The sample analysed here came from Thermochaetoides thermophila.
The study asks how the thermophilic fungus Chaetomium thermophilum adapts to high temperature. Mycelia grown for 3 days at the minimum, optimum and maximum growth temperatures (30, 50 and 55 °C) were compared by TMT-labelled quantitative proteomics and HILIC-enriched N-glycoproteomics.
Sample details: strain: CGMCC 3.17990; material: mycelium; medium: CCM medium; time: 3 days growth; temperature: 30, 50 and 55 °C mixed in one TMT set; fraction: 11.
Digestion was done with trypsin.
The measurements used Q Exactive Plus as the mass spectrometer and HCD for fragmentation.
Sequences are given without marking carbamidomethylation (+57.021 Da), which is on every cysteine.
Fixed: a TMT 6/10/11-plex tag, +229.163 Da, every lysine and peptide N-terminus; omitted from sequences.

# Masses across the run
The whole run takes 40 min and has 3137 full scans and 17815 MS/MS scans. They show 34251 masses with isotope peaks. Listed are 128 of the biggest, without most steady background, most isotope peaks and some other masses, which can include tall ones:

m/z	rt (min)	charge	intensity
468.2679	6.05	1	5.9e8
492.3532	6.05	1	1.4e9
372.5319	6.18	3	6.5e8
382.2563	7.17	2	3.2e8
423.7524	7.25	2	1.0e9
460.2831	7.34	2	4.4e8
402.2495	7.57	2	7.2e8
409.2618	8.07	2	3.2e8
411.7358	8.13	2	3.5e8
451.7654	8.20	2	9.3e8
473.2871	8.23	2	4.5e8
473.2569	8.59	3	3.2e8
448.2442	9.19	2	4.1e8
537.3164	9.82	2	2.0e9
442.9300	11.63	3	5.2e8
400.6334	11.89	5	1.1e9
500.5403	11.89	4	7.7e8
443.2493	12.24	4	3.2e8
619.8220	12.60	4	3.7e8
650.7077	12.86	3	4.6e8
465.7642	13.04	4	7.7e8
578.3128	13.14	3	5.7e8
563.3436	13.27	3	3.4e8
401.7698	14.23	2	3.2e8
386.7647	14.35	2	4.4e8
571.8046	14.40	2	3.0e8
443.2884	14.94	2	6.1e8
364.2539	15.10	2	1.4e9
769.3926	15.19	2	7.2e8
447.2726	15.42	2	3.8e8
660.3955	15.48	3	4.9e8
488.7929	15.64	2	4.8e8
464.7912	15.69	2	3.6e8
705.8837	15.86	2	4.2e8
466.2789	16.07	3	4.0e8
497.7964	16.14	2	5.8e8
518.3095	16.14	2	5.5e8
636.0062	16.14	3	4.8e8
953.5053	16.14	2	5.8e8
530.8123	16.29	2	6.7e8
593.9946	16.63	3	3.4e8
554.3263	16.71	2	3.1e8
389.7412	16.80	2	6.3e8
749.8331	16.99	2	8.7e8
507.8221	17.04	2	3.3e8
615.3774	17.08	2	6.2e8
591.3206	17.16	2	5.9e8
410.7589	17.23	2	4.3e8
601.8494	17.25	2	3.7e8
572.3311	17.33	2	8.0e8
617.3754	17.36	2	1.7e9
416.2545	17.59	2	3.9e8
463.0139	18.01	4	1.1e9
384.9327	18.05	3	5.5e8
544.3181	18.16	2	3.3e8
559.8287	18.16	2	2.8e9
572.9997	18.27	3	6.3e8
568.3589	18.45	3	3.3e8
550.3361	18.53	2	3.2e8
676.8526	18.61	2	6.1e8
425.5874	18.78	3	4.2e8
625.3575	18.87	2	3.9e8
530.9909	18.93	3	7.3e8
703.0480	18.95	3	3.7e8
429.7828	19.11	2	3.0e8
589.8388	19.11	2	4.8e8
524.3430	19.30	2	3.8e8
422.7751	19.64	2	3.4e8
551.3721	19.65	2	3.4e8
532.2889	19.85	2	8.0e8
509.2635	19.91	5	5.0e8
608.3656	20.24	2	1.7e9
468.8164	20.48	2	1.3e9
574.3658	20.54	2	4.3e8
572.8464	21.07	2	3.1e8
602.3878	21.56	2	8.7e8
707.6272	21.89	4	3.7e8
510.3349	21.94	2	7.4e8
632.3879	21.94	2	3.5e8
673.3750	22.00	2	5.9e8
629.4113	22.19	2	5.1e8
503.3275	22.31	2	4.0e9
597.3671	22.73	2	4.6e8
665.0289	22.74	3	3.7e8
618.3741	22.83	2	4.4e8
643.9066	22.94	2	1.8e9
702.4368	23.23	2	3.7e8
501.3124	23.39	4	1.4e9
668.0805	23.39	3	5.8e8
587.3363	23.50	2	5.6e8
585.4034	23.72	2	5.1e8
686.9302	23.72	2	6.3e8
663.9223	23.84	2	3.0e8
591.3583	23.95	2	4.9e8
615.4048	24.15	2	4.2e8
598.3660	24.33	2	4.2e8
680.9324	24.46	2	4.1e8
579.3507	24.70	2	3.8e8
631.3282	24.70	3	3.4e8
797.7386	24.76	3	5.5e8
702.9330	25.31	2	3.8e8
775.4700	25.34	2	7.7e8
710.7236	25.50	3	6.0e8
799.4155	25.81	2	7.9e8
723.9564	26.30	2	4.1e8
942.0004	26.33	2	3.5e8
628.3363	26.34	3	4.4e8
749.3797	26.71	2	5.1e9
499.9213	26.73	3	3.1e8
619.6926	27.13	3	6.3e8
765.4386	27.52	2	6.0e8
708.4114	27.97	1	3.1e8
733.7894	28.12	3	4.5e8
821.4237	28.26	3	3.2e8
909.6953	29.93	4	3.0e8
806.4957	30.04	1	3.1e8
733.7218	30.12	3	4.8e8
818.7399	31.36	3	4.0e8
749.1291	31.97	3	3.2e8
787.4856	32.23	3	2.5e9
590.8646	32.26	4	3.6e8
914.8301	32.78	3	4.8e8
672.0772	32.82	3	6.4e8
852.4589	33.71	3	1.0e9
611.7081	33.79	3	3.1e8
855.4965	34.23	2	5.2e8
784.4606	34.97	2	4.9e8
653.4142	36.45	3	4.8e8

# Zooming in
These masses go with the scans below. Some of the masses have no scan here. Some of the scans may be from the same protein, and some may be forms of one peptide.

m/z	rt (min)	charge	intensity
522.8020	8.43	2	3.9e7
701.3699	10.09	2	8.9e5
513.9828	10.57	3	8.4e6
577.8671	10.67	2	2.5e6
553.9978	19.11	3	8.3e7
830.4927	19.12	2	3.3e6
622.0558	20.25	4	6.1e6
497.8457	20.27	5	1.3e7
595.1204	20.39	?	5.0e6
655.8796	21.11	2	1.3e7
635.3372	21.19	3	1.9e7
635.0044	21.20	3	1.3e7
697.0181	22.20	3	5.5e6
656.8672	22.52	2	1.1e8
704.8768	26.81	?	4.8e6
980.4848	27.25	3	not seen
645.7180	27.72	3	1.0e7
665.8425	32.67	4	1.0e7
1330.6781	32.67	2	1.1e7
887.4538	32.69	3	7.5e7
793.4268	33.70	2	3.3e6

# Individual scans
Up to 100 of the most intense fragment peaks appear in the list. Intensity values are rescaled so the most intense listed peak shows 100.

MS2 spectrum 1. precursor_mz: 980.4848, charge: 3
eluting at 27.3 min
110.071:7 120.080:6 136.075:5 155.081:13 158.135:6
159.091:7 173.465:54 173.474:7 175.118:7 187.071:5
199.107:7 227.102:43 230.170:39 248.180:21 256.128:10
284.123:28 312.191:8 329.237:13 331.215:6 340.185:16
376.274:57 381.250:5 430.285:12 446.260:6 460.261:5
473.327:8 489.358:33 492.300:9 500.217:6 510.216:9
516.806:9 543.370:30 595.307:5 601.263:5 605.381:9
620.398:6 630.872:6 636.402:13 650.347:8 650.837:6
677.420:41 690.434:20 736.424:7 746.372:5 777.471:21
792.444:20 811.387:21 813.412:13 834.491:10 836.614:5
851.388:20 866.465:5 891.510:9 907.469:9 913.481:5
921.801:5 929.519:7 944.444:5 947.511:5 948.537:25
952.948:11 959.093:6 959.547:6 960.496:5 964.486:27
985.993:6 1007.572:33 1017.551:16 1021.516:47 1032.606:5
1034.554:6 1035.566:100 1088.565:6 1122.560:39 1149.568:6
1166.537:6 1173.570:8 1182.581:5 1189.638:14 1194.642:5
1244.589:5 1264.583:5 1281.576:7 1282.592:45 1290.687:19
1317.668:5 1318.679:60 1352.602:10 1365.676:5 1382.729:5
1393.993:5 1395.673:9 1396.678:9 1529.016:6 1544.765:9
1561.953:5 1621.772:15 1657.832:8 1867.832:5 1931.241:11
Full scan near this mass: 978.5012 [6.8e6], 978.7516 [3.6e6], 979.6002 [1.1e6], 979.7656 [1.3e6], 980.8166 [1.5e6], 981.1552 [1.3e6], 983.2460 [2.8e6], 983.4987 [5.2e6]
Candidate peptides:
1) TVIFSGGGSPGEPEICTGGDDGMIK (99%)
Assigned peaks:
120.08	imm. F
155.08	int(PG)
187.07	int(GE)
199.11	int(EP-CO)
227.10	int(EP)
230.17	intact tag
284.12	int(PGE)
331.22	b1
340.19	int(PEI)
376.27	y1
430.29	b2
489.36	y2
500.22	int(PEIC)
510.22	int(PGEPE)
543.37	b3
601.26	int(PEICT)
620.40	y3
677.42	y4
690.43	b4
777.47	b5
792.44	y5
811.39	y13++
834.49	b6
891.51	b7
907.47	y6
948.54	b8
952.95	y16++
964.49	y7
1007.57	a9
1017.55	b9-H2O
1021.52	y8
1035.57	b9
1122.56	y9
1189.64	b11
1264.58	y10-H2O
1282.59	y10
1290.69	a12
1318.68	b12
1395.67	y11
1396.68	y11 isotope
1544.77	b14
1621.77	y13

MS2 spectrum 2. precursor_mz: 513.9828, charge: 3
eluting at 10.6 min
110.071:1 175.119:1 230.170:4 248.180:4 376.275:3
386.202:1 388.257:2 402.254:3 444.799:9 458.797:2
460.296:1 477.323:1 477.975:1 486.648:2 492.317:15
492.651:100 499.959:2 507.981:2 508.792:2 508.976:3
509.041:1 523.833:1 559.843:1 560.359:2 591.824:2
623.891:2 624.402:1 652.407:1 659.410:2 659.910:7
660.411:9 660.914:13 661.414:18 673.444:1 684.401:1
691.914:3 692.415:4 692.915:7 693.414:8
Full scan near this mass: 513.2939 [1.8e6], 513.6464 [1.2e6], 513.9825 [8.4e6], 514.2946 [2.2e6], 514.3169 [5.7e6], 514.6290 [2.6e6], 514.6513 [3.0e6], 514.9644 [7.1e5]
Candidate peptides:
1) SKEIM(ox)TK (90%)
Assigned peaks:
230.17	intact tag
376.28	y1
402.25	b3++
458.80	b4++
460.30	y2-NH3
477.32	y2
492.65	prec-CH4SO+++
507.98	prec-H2O+++
560.36	y3-CH4SO
673.44	y4-CH4SO

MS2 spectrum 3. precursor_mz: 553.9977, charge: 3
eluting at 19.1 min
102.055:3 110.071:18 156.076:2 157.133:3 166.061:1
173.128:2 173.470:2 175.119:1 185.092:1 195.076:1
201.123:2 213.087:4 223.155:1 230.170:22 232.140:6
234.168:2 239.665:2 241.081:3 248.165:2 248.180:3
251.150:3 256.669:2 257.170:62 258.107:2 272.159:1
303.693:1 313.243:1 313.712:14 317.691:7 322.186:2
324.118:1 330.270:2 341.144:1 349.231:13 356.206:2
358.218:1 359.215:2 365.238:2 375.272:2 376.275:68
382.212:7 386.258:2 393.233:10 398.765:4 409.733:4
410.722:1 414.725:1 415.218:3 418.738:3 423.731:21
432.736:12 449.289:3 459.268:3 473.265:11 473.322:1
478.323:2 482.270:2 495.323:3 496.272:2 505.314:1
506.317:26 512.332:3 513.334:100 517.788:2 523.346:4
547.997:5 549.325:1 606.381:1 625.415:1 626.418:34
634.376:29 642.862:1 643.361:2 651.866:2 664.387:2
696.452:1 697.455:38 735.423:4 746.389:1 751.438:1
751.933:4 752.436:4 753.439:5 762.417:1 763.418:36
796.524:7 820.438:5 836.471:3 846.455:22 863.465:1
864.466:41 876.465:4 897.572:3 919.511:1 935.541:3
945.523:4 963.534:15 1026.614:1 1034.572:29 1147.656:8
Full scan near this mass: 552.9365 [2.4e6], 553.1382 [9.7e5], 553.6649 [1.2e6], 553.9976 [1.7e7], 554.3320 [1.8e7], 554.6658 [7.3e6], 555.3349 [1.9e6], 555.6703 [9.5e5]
Candidate peptides:
1) YIQETVALHK (99%)
Assigned peaks:
102.06	imm. E
110.07	imm. H
173.13	int(TV-CO)
201.12	int(TV)
223.16	int(LH-CO)
230.17	intact tag
251.15	int(LH)
257.17	y2++
258.11	int(QE)
272.16	int(TVA)
313.71	y3++
322.19	int(ALH)
349.23	y4++
365.24	a1
376.28	y1
393.23	b1
398.77	y5++
449.29	y6++
478.32	a2
495.32	y2-H2O
506.32	b2
513.33	y2
548.00	prec-H2O+++
606.38	a3
626.42	y3
634.38	b3
642.86	b9++
643.36	b9++ isotope
697.46	y4
735.42	a4
746.39	b4-NH3
763.42	b4
796.52	y5
836.47	a5
846.46	b5-H2O
864.47	b5
897.57	y6
935.54	a6
945.52	b6-H2O
963.53	b6
1026.61	y7
1034.57	b7
1147.66	b8

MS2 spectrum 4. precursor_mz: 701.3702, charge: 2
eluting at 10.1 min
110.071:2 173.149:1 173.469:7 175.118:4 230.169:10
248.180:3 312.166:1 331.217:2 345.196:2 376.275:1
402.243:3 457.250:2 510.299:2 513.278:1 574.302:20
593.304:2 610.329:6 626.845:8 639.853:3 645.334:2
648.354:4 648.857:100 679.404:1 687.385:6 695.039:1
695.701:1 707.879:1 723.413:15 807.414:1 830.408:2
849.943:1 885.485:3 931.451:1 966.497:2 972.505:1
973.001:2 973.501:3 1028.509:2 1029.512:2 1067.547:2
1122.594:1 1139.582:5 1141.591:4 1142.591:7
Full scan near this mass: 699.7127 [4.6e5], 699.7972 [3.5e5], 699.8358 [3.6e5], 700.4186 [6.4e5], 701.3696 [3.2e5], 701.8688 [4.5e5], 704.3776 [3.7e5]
Candidate peptides: no peptide assigned

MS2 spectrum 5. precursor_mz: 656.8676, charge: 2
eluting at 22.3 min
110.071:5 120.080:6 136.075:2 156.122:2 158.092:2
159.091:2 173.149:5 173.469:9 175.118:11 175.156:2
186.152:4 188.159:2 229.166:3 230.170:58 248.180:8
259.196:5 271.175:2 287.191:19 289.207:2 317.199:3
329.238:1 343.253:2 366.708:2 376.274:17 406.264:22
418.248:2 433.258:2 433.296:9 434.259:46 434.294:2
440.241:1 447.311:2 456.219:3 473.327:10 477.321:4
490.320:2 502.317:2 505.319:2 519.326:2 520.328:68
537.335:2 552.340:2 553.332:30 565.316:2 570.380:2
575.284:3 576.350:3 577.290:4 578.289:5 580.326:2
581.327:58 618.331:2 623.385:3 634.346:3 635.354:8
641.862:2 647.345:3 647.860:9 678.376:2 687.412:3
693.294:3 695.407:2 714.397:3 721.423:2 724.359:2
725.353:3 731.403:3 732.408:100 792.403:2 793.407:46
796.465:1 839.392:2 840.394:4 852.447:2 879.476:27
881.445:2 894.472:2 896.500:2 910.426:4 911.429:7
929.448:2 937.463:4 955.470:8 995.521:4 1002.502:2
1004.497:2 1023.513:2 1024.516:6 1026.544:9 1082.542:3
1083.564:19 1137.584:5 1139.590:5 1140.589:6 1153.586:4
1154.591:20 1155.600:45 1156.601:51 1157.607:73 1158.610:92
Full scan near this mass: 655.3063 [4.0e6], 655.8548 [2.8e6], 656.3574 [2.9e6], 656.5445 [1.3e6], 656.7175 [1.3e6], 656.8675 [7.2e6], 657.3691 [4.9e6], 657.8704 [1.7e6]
Candidate peptides:
1) GFFPDSGK (99%)
Assigned peaks:
120.08	imm. F
230.17	intact tag
259.20	a1
287.19	b1
366.71	y5++
376.27	y1
406.26	a2
433.30	y2
434.26	b2
440.24	y6++
502.32	y3-H2O
520.33	y3
553.33	a3
581.33	b3
618.33	y4-NH3
635.35	y4
647.86	prec-H2O++
678.38	b4
714.40	y5-H2O
732.41	y5
793.41	b5
879.48	y6
937.46	b7
1026.54	y7

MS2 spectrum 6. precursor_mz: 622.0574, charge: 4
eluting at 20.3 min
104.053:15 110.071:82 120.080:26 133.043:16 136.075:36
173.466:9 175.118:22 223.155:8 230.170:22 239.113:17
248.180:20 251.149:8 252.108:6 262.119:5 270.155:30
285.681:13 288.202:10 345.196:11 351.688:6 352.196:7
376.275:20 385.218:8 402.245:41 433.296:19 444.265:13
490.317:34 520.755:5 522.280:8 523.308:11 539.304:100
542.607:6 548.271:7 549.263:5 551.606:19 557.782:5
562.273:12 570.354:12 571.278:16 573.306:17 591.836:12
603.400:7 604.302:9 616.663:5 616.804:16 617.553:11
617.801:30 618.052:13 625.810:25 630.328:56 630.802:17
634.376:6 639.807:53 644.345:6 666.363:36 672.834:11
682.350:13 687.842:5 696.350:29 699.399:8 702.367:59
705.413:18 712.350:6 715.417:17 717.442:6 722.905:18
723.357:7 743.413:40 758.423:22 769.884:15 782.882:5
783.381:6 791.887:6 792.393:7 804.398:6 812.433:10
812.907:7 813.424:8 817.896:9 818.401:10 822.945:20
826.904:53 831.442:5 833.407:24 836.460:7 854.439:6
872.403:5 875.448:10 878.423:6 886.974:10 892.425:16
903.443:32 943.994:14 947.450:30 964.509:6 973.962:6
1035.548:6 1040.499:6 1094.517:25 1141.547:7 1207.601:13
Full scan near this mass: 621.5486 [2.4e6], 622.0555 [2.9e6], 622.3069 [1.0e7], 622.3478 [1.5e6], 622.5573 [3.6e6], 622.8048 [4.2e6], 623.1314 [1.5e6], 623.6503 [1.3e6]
Candidate peptides:
1) DVEGLCHTHLFNMYHNIR (99%)
Assigned peaks:
104.05	imm. M
110.07	imm. H
120.08	imm. F
133.04	imm. C(cam)
136.08	imm. Y
175.12	y1
223.16	int(HL-CO)
230.17	intact tag
239.11	int(HT)
251.15	int(HL)
252.11	int(HN)
262.12	int(FN)
270.16	y4++
288.20	y2
345.20	b1
351.69	y5++
352.20	int(THL)
385.22	y3-NH3
402.25	y3
444.27	b2
520.76	b7++
522.28	y4-NH3
539.30	y4
551.61	b12+++
562.27	b8-H2O++
571.28	b8++
573.31	b3
604.30	y9++
617.55	prec-H2O++++
617.80	prec-NH3++++
618.05	prec-NH3++++ isotope
630.33	b4
630.80	b9-H2O++
639.81	b9++
672.83	y10++
696.35	b10++
702.37	y5
715.42	a5
723.36	y11++
743.41	b5
769.88	b11++
782.88	y12-H2O++
783.38	y12-H2O++ isotope
791.89	y12++
792.39	y12++ isotope
817.90	b12-H2O++
818.40	b12-H2O++ isotope
826.90	b12++
833.41	y6
875.45	a6
892.43	b13++
903.44	b6
947.45	y7
973.96	b14++
1040.50	b7
1094.52	y8
1141.55	b8
1207.60	y9

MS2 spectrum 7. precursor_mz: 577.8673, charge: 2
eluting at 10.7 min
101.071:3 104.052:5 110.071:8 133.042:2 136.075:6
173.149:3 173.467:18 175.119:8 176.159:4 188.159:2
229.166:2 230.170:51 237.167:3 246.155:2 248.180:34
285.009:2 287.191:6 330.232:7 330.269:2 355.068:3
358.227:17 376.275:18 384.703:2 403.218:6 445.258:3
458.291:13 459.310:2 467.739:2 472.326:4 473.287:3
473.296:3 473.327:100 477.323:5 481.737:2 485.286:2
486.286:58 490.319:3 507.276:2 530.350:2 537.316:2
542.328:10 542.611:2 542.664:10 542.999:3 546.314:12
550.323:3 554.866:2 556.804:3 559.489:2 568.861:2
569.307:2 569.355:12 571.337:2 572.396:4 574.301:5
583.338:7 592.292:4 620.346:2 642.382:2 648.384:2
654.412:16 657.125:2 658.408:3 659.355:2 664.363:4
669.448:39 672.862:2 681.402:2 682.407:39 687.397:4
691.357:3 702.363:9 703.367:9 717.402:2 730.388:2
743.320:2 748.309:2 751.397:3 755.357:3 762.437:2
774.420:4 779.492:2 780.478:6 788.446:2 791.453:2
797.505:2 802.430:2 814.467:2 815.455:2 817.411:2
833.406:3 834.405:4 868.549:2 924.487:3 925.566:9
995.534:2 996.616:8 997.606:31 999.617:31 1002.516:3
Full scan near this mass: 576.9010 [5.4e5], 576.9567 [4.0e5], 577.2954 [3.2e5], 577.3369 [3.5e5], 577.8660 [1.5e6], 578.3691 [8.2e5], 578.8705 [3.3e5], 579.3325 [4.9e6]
Candidate peptides:
1) GAQPVPK (99%)
Assigned peaks:
101.07	imm. Q
230.17	intact tag
287.19	b1
330.23	a2
358.23	b2
376.28	y1
458.29	a3
473.33	y2
486.29	b3
568.86	prec-H2O++
569.36	prec-NH3++
572.40	y3
583.34	b4
654.41	a5
669.45	y4
682.41	b5
762.44	b6-NH3
780.48	y5-NH3
797.51	y5
868.55	y6

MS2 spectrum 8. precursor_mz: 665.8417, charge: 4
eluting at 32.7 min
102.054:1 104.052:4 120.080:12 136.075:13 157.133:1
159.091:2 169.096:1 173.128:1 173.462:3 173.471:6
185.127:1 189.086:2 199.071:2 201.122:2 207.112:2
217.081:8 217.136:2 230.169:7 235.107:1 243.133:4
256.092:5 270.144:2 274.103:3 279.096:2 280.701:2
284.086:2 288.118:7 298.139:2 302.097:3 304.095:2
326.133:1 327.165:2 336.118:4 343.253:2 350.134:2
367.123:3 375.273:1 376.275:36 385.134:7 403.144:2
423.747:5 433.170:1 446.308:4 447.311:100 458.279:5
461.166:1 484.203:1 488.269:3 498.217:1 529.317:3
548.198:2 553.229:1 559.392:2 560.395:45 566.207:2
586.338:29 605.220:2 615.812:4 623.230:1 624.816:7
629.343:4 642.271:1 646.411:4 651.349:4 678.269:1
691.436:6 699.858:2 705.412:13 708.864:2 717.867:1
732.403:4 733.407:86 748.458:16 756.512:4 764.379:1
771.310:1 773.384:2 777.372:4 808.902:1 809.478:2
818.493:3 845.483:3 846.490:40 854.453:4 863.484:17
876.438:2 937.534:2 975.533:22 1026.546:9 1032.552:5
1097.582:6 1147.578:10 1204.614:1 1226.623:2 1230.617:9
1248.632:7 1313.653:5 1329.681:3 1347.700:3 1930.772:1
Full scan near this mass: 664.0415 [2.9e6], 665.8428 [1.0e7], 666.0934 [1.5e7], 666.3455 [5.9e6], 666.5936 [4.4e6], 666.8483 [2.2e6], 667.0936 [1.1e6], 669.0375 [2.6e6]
Candidate peptides:
1) LDAGFIEGDTVSEAYDGMIAK (99%)
Assigned peaks:
102.05	imm. E
104.05	imm. M
120.08	imm. F
136.08	imm. Y
157.13	int(IA-CO)
173.13	int(TV-CO)
185.13	int(IA)
189.09	int(DT-CO)
199.07	int(DT-H2O)
201.12	int(TV)
207.11	int(AY-CO)
217.08	int(DT)
230.17	intact tag
235.11	int(AY)
243.13	int(IE)
256.09	int(GDT-H2O)
274.10	int(GDT)
279.10	int(YD)
280.70	y3++
284.09	int(EGD-H2O)
288.12	int(SEA)
302.10	int(EGD)
304.10	int(DGM)
336.12	int(YDG)
343.25	b1
350.13	int(AYD)
376.28	y1
403.14	int(EGDT)
447.31	y2
458.28	b2
529.32	b3
560.40	y3
586.34	b4
691.44	y4
705.41	a5
733.41	b5
748.46	y5
818.49	a6
846.49	b6
863.48	y6
975.53	b7
1026.55	y7
1032.55	b8
1097.58	y8
1147.58	b9
1226.62	y9
1230.62	b10-H2O
1248.63	b10
1313.65	y10
1329.68	b11-H2O
1347.70	b11

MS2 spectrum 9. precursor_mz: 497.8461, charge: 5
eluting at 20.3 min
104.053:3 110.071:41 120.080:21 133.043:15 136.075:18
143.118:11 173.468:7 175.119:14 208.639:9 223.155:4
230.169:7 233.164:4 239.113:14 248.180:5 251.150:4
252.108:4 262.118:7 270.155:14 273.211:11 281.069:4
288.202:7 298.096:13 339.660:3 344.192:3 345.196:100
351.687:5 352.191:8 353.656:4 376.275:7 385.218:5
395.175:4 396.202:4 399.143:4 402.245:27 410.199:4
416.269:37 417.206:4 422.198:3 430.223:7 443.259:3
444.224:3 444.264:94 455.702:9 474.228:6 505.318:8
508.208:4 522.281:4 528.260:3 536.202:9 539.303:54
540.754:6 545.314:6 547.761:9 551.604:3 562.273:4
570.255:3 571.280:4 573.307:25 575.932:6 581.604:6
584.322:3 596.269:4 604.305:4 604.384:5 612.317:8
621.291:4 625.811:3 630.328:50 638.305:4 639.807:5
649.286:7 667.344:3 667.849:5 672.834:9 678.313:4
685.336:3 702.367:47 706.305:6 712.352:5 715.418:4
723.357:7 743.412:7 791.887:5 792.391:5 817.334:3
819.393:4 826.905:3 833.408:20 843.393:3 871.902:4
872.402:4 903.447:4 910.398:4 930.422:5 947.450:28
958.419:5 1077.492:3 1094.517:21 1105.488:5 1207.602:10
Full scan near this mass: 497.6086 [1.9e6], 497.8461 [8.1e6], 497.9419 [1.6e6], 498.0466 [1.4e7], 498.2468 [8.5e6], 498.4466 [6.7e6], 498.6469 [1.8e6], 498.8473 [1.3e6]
Same neutral mass as scan 6, at another charge and at about the same time. Recurring here: scan 6's y6, y7, y8, y9, y9++, y10++, y11++ and y12++.
Candidate peptides:
1) DVEGLCHTHLFNMYHNIR (99%)
Assigned peaks:
104.05	imm. M
110.07	imm. H
120.08	imm. F
133.04	imm. C(cam)
136.08	imm. Y
175.12	y1
223.16	int(HL-CO)
230.17	intact tag
239.11	int(HT)
251.15	int(HL)
252.11	int(HN)
262.12	int(FN)
270.16	y4++
288.20	y2
298.10	int(CH)
345.20	b1
351.69	y5++
385.22	y3-NH3
399.14	int(CHT)
402.25	y3
416.27	a2
417.21	y6++
444.26	b2
474.23	y7++
522.28	y4-NH3
528.26	y12+++
536.20	int(CHTH)
539.30	y4
545.31	a3
547.76	y8++
551.60	b12+++
562.27	b8-H2O++
571.28	b8++
573.31	b3
581.60	y13+++
604.31	y9++
612.32	b4-H2O
630.33	b4
638.31	y15+++
639.81	b9++
672.83	y10++
685.34	y5-NH3
702.37	y5
715.42	a5
723.36	y11++
743.41	b5
791.89	y12++
792.39	y12++ isotope
826.91	b12++
833.41	y6
871.90	y13++
872.40	y13++ isotope
903.45	b6
930.42	y7-NH3
947.45	y7
1077.49	y8-NH3
1094.52	y8
1207.60	y9

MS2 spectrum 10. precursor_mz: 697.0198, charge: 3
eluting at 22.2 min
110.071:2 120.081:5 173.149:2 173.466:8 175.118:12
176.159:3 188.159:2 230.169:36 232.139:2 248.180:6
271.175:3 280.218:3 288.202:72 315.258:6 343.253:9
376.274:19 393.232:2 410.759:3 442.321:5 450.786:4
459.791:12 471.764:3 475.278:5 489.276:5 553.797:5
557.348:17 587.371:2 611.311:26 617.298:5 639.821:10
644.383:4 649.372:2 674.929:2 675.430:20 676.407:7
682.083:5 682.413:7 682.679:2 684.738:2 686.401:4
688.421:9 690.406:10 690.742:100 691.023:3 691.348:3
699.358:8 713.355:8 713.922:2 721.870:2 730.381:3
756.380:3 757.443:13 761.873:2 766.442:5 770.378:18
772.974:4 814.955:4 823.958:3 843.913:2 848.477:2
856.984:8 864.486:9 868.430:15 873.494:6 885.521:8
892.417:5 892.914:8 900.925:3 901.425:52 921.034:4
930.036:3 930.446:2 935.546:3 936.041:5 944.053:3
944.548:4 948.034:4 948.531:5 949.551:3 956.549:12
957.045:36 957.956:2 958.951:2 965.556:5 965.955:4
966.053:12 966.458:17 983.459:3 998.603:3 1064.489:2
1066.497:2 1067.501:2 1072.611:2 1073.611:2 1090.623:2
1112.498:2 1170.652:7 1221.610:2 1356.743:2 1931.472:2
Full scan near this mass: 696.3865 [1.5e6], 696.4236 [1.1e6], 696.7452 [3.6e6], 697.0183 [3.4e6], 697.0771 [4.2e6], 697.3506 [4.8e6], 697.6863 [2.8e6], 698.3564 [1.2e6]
Candidate peptides:
1) KTCEEN(deam)GFNFDLR (99%)
Assigned peaks:
120.08	imm. F
175.12	y1
230.17	intact tag
271.18	y2-NH3
288.20	y2
489.28	b4++
553.80	b5++
611.31	b6++
639.82	b7++
691.35	prec-NH3+++
713.36	b8++
770.38	b9++
843.91	b10++
868.43	y7
892.42	b11-H2O++
892.91	b11-NH3++
901.43	b11++
983.46	y8
1112.50	y9
1221.61	b6

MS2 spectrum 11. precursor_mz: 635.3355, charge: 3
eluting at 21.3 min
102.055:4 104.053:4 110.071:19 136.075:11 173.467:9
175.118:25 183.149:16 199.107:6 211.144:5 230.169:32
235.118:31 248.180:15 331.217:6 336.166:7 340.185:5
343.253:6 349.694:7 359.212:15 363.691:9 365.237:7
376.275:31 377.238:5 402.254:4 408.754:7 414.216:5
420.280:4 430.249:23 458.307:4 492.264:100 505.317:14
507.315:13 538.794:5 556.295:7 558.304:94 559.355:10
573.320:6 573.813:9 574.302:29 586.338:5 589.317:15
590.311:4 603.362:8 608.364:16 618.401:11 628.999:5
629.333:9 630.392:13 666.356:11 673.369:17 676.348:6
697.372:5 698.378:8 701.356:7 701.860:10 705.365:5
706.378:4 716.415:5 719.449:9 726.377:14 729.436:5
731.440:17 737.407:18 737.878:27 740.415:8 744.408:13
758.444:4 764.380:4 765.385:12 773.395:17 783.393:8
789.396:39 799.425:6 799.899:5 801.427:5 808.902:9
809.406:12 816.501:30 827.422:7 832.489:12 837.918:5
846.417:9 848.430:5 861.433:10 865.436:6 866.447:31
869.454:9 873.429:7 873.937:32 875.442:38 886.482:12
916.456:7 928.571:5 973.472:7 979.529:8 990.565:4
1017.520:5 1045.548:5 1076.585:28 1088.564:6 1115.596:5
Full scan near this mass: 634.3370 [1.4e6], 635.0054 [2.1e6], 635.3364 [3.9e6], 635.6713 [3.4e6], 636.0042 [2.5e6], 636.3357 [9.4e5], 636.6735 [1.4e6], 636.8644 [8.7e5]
Candidate peptides:
1) FDPHTPIEETMK as its M+1 isotope (90%)
Assigned peaks:
102.06	imm. E
104.05	imm. M
110.07	imm. H
230.17	intact tag
336.17	int(PHT)
340.19	int(PIE)
363.69	b4++
376.28	y1
377.24	b1
414.22	b5++
492.26	b2
507.32	y2
538.79	y7++
589.32	b3
608.36	y3
629.00	prec-H2O+++
629.33	prec-NH3+++
697.37	y10-H2O++
698.38	a4
706.38	y10++
726.38	b4
737.41	y4
799.43	a5
809.41	b5-H2O
827.42	b5
848.43	y5-H2O
866.45	y5
979.53	y6
1076.59	y7

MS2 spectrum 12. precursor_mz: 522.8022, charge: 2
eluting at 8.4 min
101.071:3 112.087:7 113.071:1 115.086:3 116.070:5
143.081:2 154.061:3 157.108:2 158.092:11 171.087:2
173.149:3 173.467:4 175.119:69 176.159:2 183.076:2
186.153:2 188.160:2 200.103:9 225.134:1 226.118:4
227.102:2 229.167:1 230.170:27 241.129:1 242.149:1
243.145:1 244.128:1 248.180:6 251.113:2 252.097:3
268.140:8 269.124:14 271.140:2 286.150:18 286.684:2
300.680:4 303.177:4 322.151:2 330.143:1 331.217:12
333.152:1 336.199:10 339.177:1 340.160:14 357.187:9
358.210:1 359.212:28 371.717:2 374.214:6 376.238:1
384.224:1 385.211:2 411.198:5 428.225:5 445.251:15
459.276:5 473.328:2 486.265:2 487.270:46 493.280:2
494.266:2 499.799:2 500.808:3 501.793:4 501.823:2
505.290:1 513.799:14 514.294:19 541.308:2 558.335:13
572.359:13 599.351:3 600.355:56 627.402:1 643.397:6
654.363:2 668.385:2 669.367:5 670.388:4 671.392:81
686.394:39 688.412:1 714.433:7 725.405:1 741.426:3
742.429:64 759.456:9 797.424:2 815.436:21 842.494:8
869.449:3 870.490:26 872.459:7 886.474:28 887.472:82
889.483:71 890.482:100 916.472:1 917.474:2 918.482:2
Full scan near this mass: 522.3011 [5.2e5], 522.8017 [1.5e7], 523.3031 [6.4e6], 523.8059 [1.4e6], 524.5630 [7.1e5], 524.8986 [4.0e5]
Candidate peptides:
1) EQIAAQR (99%)
Assigned peaks:
101.07	imm. Q
112.09	imm. R-NH3
115.09	int(AA-CO)
143.08	int(AA)
157.11	y1-H2O
158.09	y1-NH3
175.12	y1
200.10	int(AQ)
230.17	intact tag
242.15	int(QI)
271.14	int(AAQ)
286.15	y2-NH3
303.18	y2
331.22	a1
357.19	y3-NH3
359.21	b1
374.21	y3
384.22	int(QIAA)
428.23	y4-NH3
445.25	y4
459.28	a2
487.27	b2
513.80	prec-H2O++
514.29	prec-NH3++
541.31	y5-NH3
558.34	y5
572.36	a3
600.36	b3
643.40	a4
654.36	b4-NH3
669.37	y6-NH3
671.39	b4
686.39	y6
714.43	a5
725.41	b5-NH3
742.43	b5
842.49	a6
870.49	b6

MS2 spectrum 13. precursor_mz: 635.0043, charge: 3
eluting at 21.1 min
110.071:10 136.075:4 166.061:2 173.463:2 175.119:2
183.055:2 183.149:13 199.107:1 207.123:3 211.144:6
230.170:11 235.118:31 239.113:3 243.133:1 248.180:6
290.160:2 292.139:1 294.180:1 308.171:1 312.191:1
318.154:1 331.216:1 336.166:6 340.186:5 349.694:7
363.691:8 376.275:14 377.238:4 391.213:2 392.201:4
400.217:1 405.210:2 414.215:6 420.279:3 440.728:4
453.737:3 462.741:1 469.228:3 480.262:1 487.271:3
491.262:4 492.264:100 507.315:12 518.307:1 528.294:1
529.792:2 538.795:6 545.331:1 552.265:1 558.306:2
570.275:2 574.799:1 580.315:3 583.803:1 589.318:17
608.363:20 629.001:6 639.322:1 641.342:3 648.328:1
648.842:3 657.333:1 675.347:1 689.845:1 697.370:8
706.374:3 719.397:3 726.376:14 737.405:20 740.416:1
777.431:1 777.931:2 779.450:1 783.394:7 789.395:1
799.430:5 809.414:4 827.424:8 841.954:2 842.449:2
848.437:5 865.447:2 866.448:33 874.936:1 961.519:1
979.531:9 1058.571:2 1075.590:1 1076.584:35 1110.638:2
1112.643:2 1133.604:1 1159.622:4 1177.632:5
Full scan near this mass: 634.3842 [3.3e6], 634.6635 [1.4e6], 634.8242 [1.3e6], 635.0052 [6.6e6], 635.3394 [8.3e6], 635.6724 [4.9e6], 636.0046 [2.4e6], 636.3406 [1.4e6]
Candidate peptides:
1) FDPHTPIEETMK (99%)
Assigned peaks:
110.07	imm. H
183.15	int(PI-CO)
199.11	int(TP)
207.12	int(PH-CO)
211.14	int(PI)
230.17	intact tag
235.12	int(PH)
239.11	int(HT)
243.13	int(IE)
294.18	int(TPI-H2O)
312.19	int(TPI)
318.15	int(PHT-H2O)
336.17	int(PHT)
340.19	int(PIE)
363.69	b4++
376.28	y1
377.24	b1
405.21	b5-H2O++
414.22	b5++
453.74	b6-H2O++
462.74	b6++
469.23	int(PIEE)
492.26	b2
507.32	y2
529.79	y7-H2O++
538.80	y7++
570.28	int(PIEET)
574.80	b8-H2O++
580.32	y8-H2O++
583.80	b8++
589.32	b3
608.36	y3
629.00	prec-H2O+++
639.32	b9-H2O++
648.33	b9++
648.84	y9-H2O++
675.35	int(PHTPIE)
689.85	b10-H2O++
697.37	y10-H2O++
706.37	y10++
719.40	y4-H2O
726.38	b4
737.41	y4
799.43	a5
809.41	b5-H2O
827.42	b5
848.44	y5-H2O
866.45	y5
961.52	y6-H2O
979.53	y6
1058.57	y7-H2O
1076.58	y7
1159.62	y8-H2O
1177.63	y8

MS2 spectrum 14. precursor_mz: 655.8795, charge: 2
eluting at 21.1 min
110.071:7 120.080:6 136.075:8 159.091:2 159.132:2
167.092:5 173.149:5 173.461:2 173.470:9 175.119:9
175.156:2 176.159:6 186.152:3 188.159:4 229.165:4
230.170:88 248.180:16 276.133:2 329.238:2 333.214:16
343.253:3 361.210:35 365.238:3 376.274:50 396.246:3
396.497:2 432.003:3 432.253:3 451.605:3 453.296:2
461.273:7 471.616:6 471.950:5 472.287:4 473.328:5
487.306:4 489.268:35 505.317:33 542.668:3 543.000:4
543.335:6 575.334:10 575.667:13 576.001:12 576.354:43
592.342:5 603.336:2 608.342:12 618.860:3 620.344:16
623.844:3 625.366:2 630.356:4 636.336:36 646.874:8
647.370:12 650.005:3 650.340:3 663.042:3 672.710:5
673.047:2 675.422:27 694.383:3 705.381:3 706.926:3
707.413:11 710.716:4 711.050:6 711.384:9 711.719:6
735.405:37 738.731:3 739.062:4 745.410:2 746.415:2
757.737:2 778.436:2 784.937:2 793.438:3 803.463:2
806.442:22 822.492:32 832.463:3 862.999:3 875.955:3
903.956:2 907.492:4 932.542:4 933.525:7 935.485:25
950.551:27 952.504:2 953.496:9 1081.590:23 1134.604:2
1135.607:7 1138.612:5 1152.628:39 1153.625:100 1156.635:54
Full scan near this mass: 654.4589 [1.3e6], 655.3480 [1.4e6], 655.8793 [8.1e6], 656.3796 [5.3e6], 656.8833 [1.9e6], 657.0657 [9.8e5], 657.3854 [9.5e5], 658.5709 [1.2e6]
Candidate peptides:
1) MQFVAEK (99%)
Assigned peaks:
120.08	imm. F
230.17	intact tag
276.13	int(QF)
333.21	a1
361.21	b1
376.27	y1
461.27	a2
487.31	y2-H2O
489.27	b2
505.32	y2
576.35	y3
608.34	a3
636.34	b3
646.87	prec-H2O++
647.37	prec-NH3++
675.42	y4
707.41	a4
735.41	b4
806.44	b5
822.49	y5
907.49	a6
932.54	y6-H2O
933.53	y6-NH3
935.49	b6
950.55	y6

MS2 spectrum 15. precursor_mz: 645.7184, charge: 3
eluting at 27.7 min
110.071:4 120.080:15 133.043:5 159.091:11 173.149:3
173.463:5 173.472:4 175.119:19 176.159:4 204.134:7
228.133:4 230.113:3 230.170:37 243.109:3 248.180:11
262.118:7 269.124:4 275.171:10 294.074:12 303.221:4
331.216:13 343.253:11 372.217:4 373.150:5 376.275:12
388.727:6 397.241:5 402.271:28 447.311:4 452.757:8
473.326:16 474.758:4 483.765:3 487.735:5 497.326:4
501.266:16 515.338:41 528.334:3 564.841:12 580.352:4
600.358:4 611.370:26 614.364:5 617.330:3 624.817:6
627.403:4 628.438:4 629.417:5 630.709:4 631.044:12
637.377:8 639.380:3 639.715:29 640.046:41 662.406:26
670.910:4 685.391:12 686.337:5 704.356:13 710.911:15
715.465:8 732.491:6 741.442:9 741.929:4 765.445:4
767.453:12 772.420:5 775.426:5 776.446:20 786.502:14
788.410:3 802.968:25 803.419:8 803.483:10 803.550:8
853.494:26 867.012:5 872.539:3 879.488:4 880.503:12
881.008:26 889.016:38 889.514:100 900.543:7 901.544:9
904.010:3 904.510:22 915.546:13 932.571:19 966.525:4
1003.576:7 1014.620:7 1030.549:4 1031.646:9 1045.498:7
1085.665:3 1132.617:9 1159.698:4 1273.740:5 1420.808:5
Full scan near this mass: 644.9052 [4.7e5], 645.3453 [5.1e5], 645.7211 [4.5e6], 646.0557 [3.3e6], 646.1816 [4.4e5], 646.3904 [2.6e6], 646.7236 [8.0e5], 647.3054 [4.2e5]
Candidate peptides:
1) TAIFNQVEASLKR (99%)
Assigned peaks:
120.08	imm. F
175.12	y1
228.13	int(QV)
230.17	intact tag
243.11	int(NQ)
262.12	int(FN)
303.22	a1
331.22	b1
402.27	y5++
497.33	b3-H2O
515.34	b3
580.35	y8++
628.44	y3-NH3
629.42	int(ASLK)
637.38	y9++
639.72	prec-H2O+++
640.05	prec-NH3+++
662.41	b4
710.91	y10++
715.47	y4-NH3
732.49	y4
767.45	y11++
776.45	b5
786.50	y5-NH3
802.97	y12++
904.51	b6
915.55	y6-NH3
932.57	y6
1003.58	b7
1014.62	y7-NH3
1031.65	y7
1132.62	b8
1159.70	y8
1273.74	y9
1420.81	y10

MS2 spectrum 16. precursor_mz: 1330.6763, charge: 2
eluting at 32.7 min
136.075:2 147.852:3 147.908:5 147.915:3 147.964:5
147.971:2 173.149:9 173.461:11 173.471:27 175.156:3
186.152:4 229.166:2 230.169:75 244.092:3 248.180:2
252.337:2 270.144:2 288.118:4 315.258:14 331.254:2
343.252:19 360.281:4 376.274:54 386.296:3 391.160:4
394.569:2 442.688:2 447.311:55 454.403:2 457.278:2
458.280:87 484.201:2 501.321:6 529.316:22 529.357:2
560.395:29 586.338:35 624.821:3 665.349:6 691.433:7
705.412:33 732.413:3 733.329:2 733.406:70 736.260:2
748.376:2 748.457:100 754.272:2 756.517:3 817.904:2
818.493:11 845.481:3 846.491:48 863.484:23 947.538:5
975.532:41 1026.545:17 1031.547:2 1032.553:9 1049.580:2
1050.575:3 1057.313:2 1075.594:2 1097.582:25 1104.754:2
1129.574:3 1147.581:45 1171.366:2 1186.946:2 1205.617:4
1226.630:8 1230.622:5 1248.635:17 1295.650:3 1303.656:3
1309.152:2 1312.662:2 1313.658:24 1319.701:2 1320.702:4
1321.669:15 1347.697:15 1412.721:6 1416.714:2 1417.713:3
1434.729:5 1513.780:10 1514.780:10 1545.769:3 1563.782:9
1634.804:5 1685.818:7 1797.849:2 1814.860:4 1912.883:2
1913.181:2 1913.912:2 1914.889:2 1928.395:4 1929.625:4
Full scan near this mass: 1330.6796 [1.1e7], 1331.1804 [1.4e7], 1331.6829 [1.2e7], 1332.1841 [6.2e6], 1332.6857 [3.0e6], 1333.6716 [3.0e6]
The same neutral mass as scan 8, at another charge and at about the same time. The peaks in common include scan 8's y3, y4, y5, y6, y7, y8, y9 and y10.
Candidate peptides:
1) LDAGFIEGDTVSEAYDGMIAK (99%)
Assigned peaks:
136.08	imm. Y
230.17	intact tag
244.09	int(DAG)
288.12	int(SEA)
315.26	a1
343.25	b1
376.27	y1
391.16	int(DAGF)
447.31	y2
458.28	b2
501.32	a3
529.32	b3
560.40	y3
586.34	b4
691.43	y4
705.41	a5
733.41	b5
748.46	y5
818.49	a6
846.49	b6
863.48	y6
947.54	a7
975.53	b7
1026.55	y7
1032.55	b8
1097.58	y8
1129.57	b9-H2O
1147.58	b9
1226.63	y9
1230.62	b10-H2O
1248.64	b10
1295.65	y10-H2O
1313.66	y10
1319.70	a11
1321.67	prec-H2O++
1347.70	b11
1412.72	y11
1416.71	b12-H2O
1417.71	b12-H2O isotope
1434.73	b12
1513.78	y12
1514.78	y12 isotope
1545.77	b13-H2O
1563.78	b13
1634.80	b14
1685.82	y14
1814.86	y15
1912.88	b16

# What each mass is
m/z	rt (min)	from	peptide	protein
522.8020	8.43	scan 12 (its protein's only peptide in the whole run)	EQIAAQR	N-acetyltransferase domain-containing protein (G0SEE8) (rests on one peptide)
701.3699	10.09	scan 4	not assigned	-
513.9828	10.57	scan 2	SKEIM(ox)TK	Acetyl-CoA hydrolase (G0S1X1)
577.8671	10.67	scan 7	GAQPVPK	Methylenetetrahydrofolate dehydrogenase [NAD(+)] (G0S093)
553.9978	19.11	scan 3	YIQETVALHK	Methylenetetrahydrofolate dehydrogenase [NAD(+)] (G0S093)
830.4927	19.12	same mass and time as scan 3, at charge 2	YIQETVALHK	Methylenetetrahydrofolate dehydrogenase [NAD(+)] (G0S093)
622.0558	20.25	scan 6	DVEGLCHTHLFNMYHNIR	Methylenetetrahydrofolate dehydrogenase [NAD(+)] (G0S093)
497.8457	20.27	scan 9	DVEGLCHTHLFNMYHNIR	Methylenetetrahydrofolate dehydrogenase [NAD(+)] (G0S093)
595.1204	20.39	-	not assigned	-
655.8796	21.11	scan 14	MQFVAEK	Putative aryl-alcohol protein (G0S9N9)
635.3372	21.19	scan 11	FDPHTPIEETMK as its M+1 isotope	Putative aryl-alcohol protein (G0S9N9)
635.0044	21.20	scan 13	FDPHTPIEETMK	Putative aryl-alcohol protein (G0S9N9)
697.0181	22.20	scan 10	KTCEEN(deam)GFNFDLR	Methylenetetrahydrofolate dehydrogenase [NAD(+)] (G0S093)
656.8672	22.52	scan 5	GFFPDSGK	Acetyl-CoA hydrolase (G0S1X1)
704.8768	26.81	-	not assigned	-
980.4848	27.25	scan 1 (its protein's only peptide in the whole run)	TVIFSGGGSPGEPEICTGGDDGMIK	Striatin N-terminal domain-containing protein (G0RYQ9) (rests on one peptide)
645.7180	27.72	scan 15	TAIFNQVEASLKR	Putative aryl-alcohol protein (G0S9N9)
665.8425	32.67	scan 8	LDAGFIEGDTVSEAYDGMIAK	Acetyl-CoA hydrolase (G0S1X1)
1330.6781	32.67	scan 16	LDAGFIEGDTVSEAYDGMIAK	Acetyl-CoA hydrolase (G0S1X1)
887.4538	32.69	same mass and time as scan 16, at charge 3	LDAGFIEGDTVSEAYDGMIAK	Acetyl-CoA hydrolase (G0S1X1)
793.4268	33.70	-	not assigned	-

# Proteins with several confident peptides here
- Scans 2, 5, 8 and 16: 3 peptides of Acetyl-CoA hydrolase (CTHT_0015140, G0S1X1, Chaetomium thermophilum). These scans cover residues 809-815, 1044-1051 and 1069-1089 of its 1587 residues.
- Scans 3, 6, 7, 9 and 10: 4 peptides of Methylenetetrahydrofolate dehydrogenase [NAD(+)] (CTHT_0009210, G0S093, Chaetomium thermophilum). These scans cover residues 6-12, 67-79 and 118-145 of its 343 residues.
- Scans 11, 13, 14 and 15: 3 peptides of Putative aryl-alcohol protein (CTHT_0046570, G0S9N9, Chaetomium thermophilum). These scans cover residues 139-151, 165-176 and 203-209 of its 360 residues.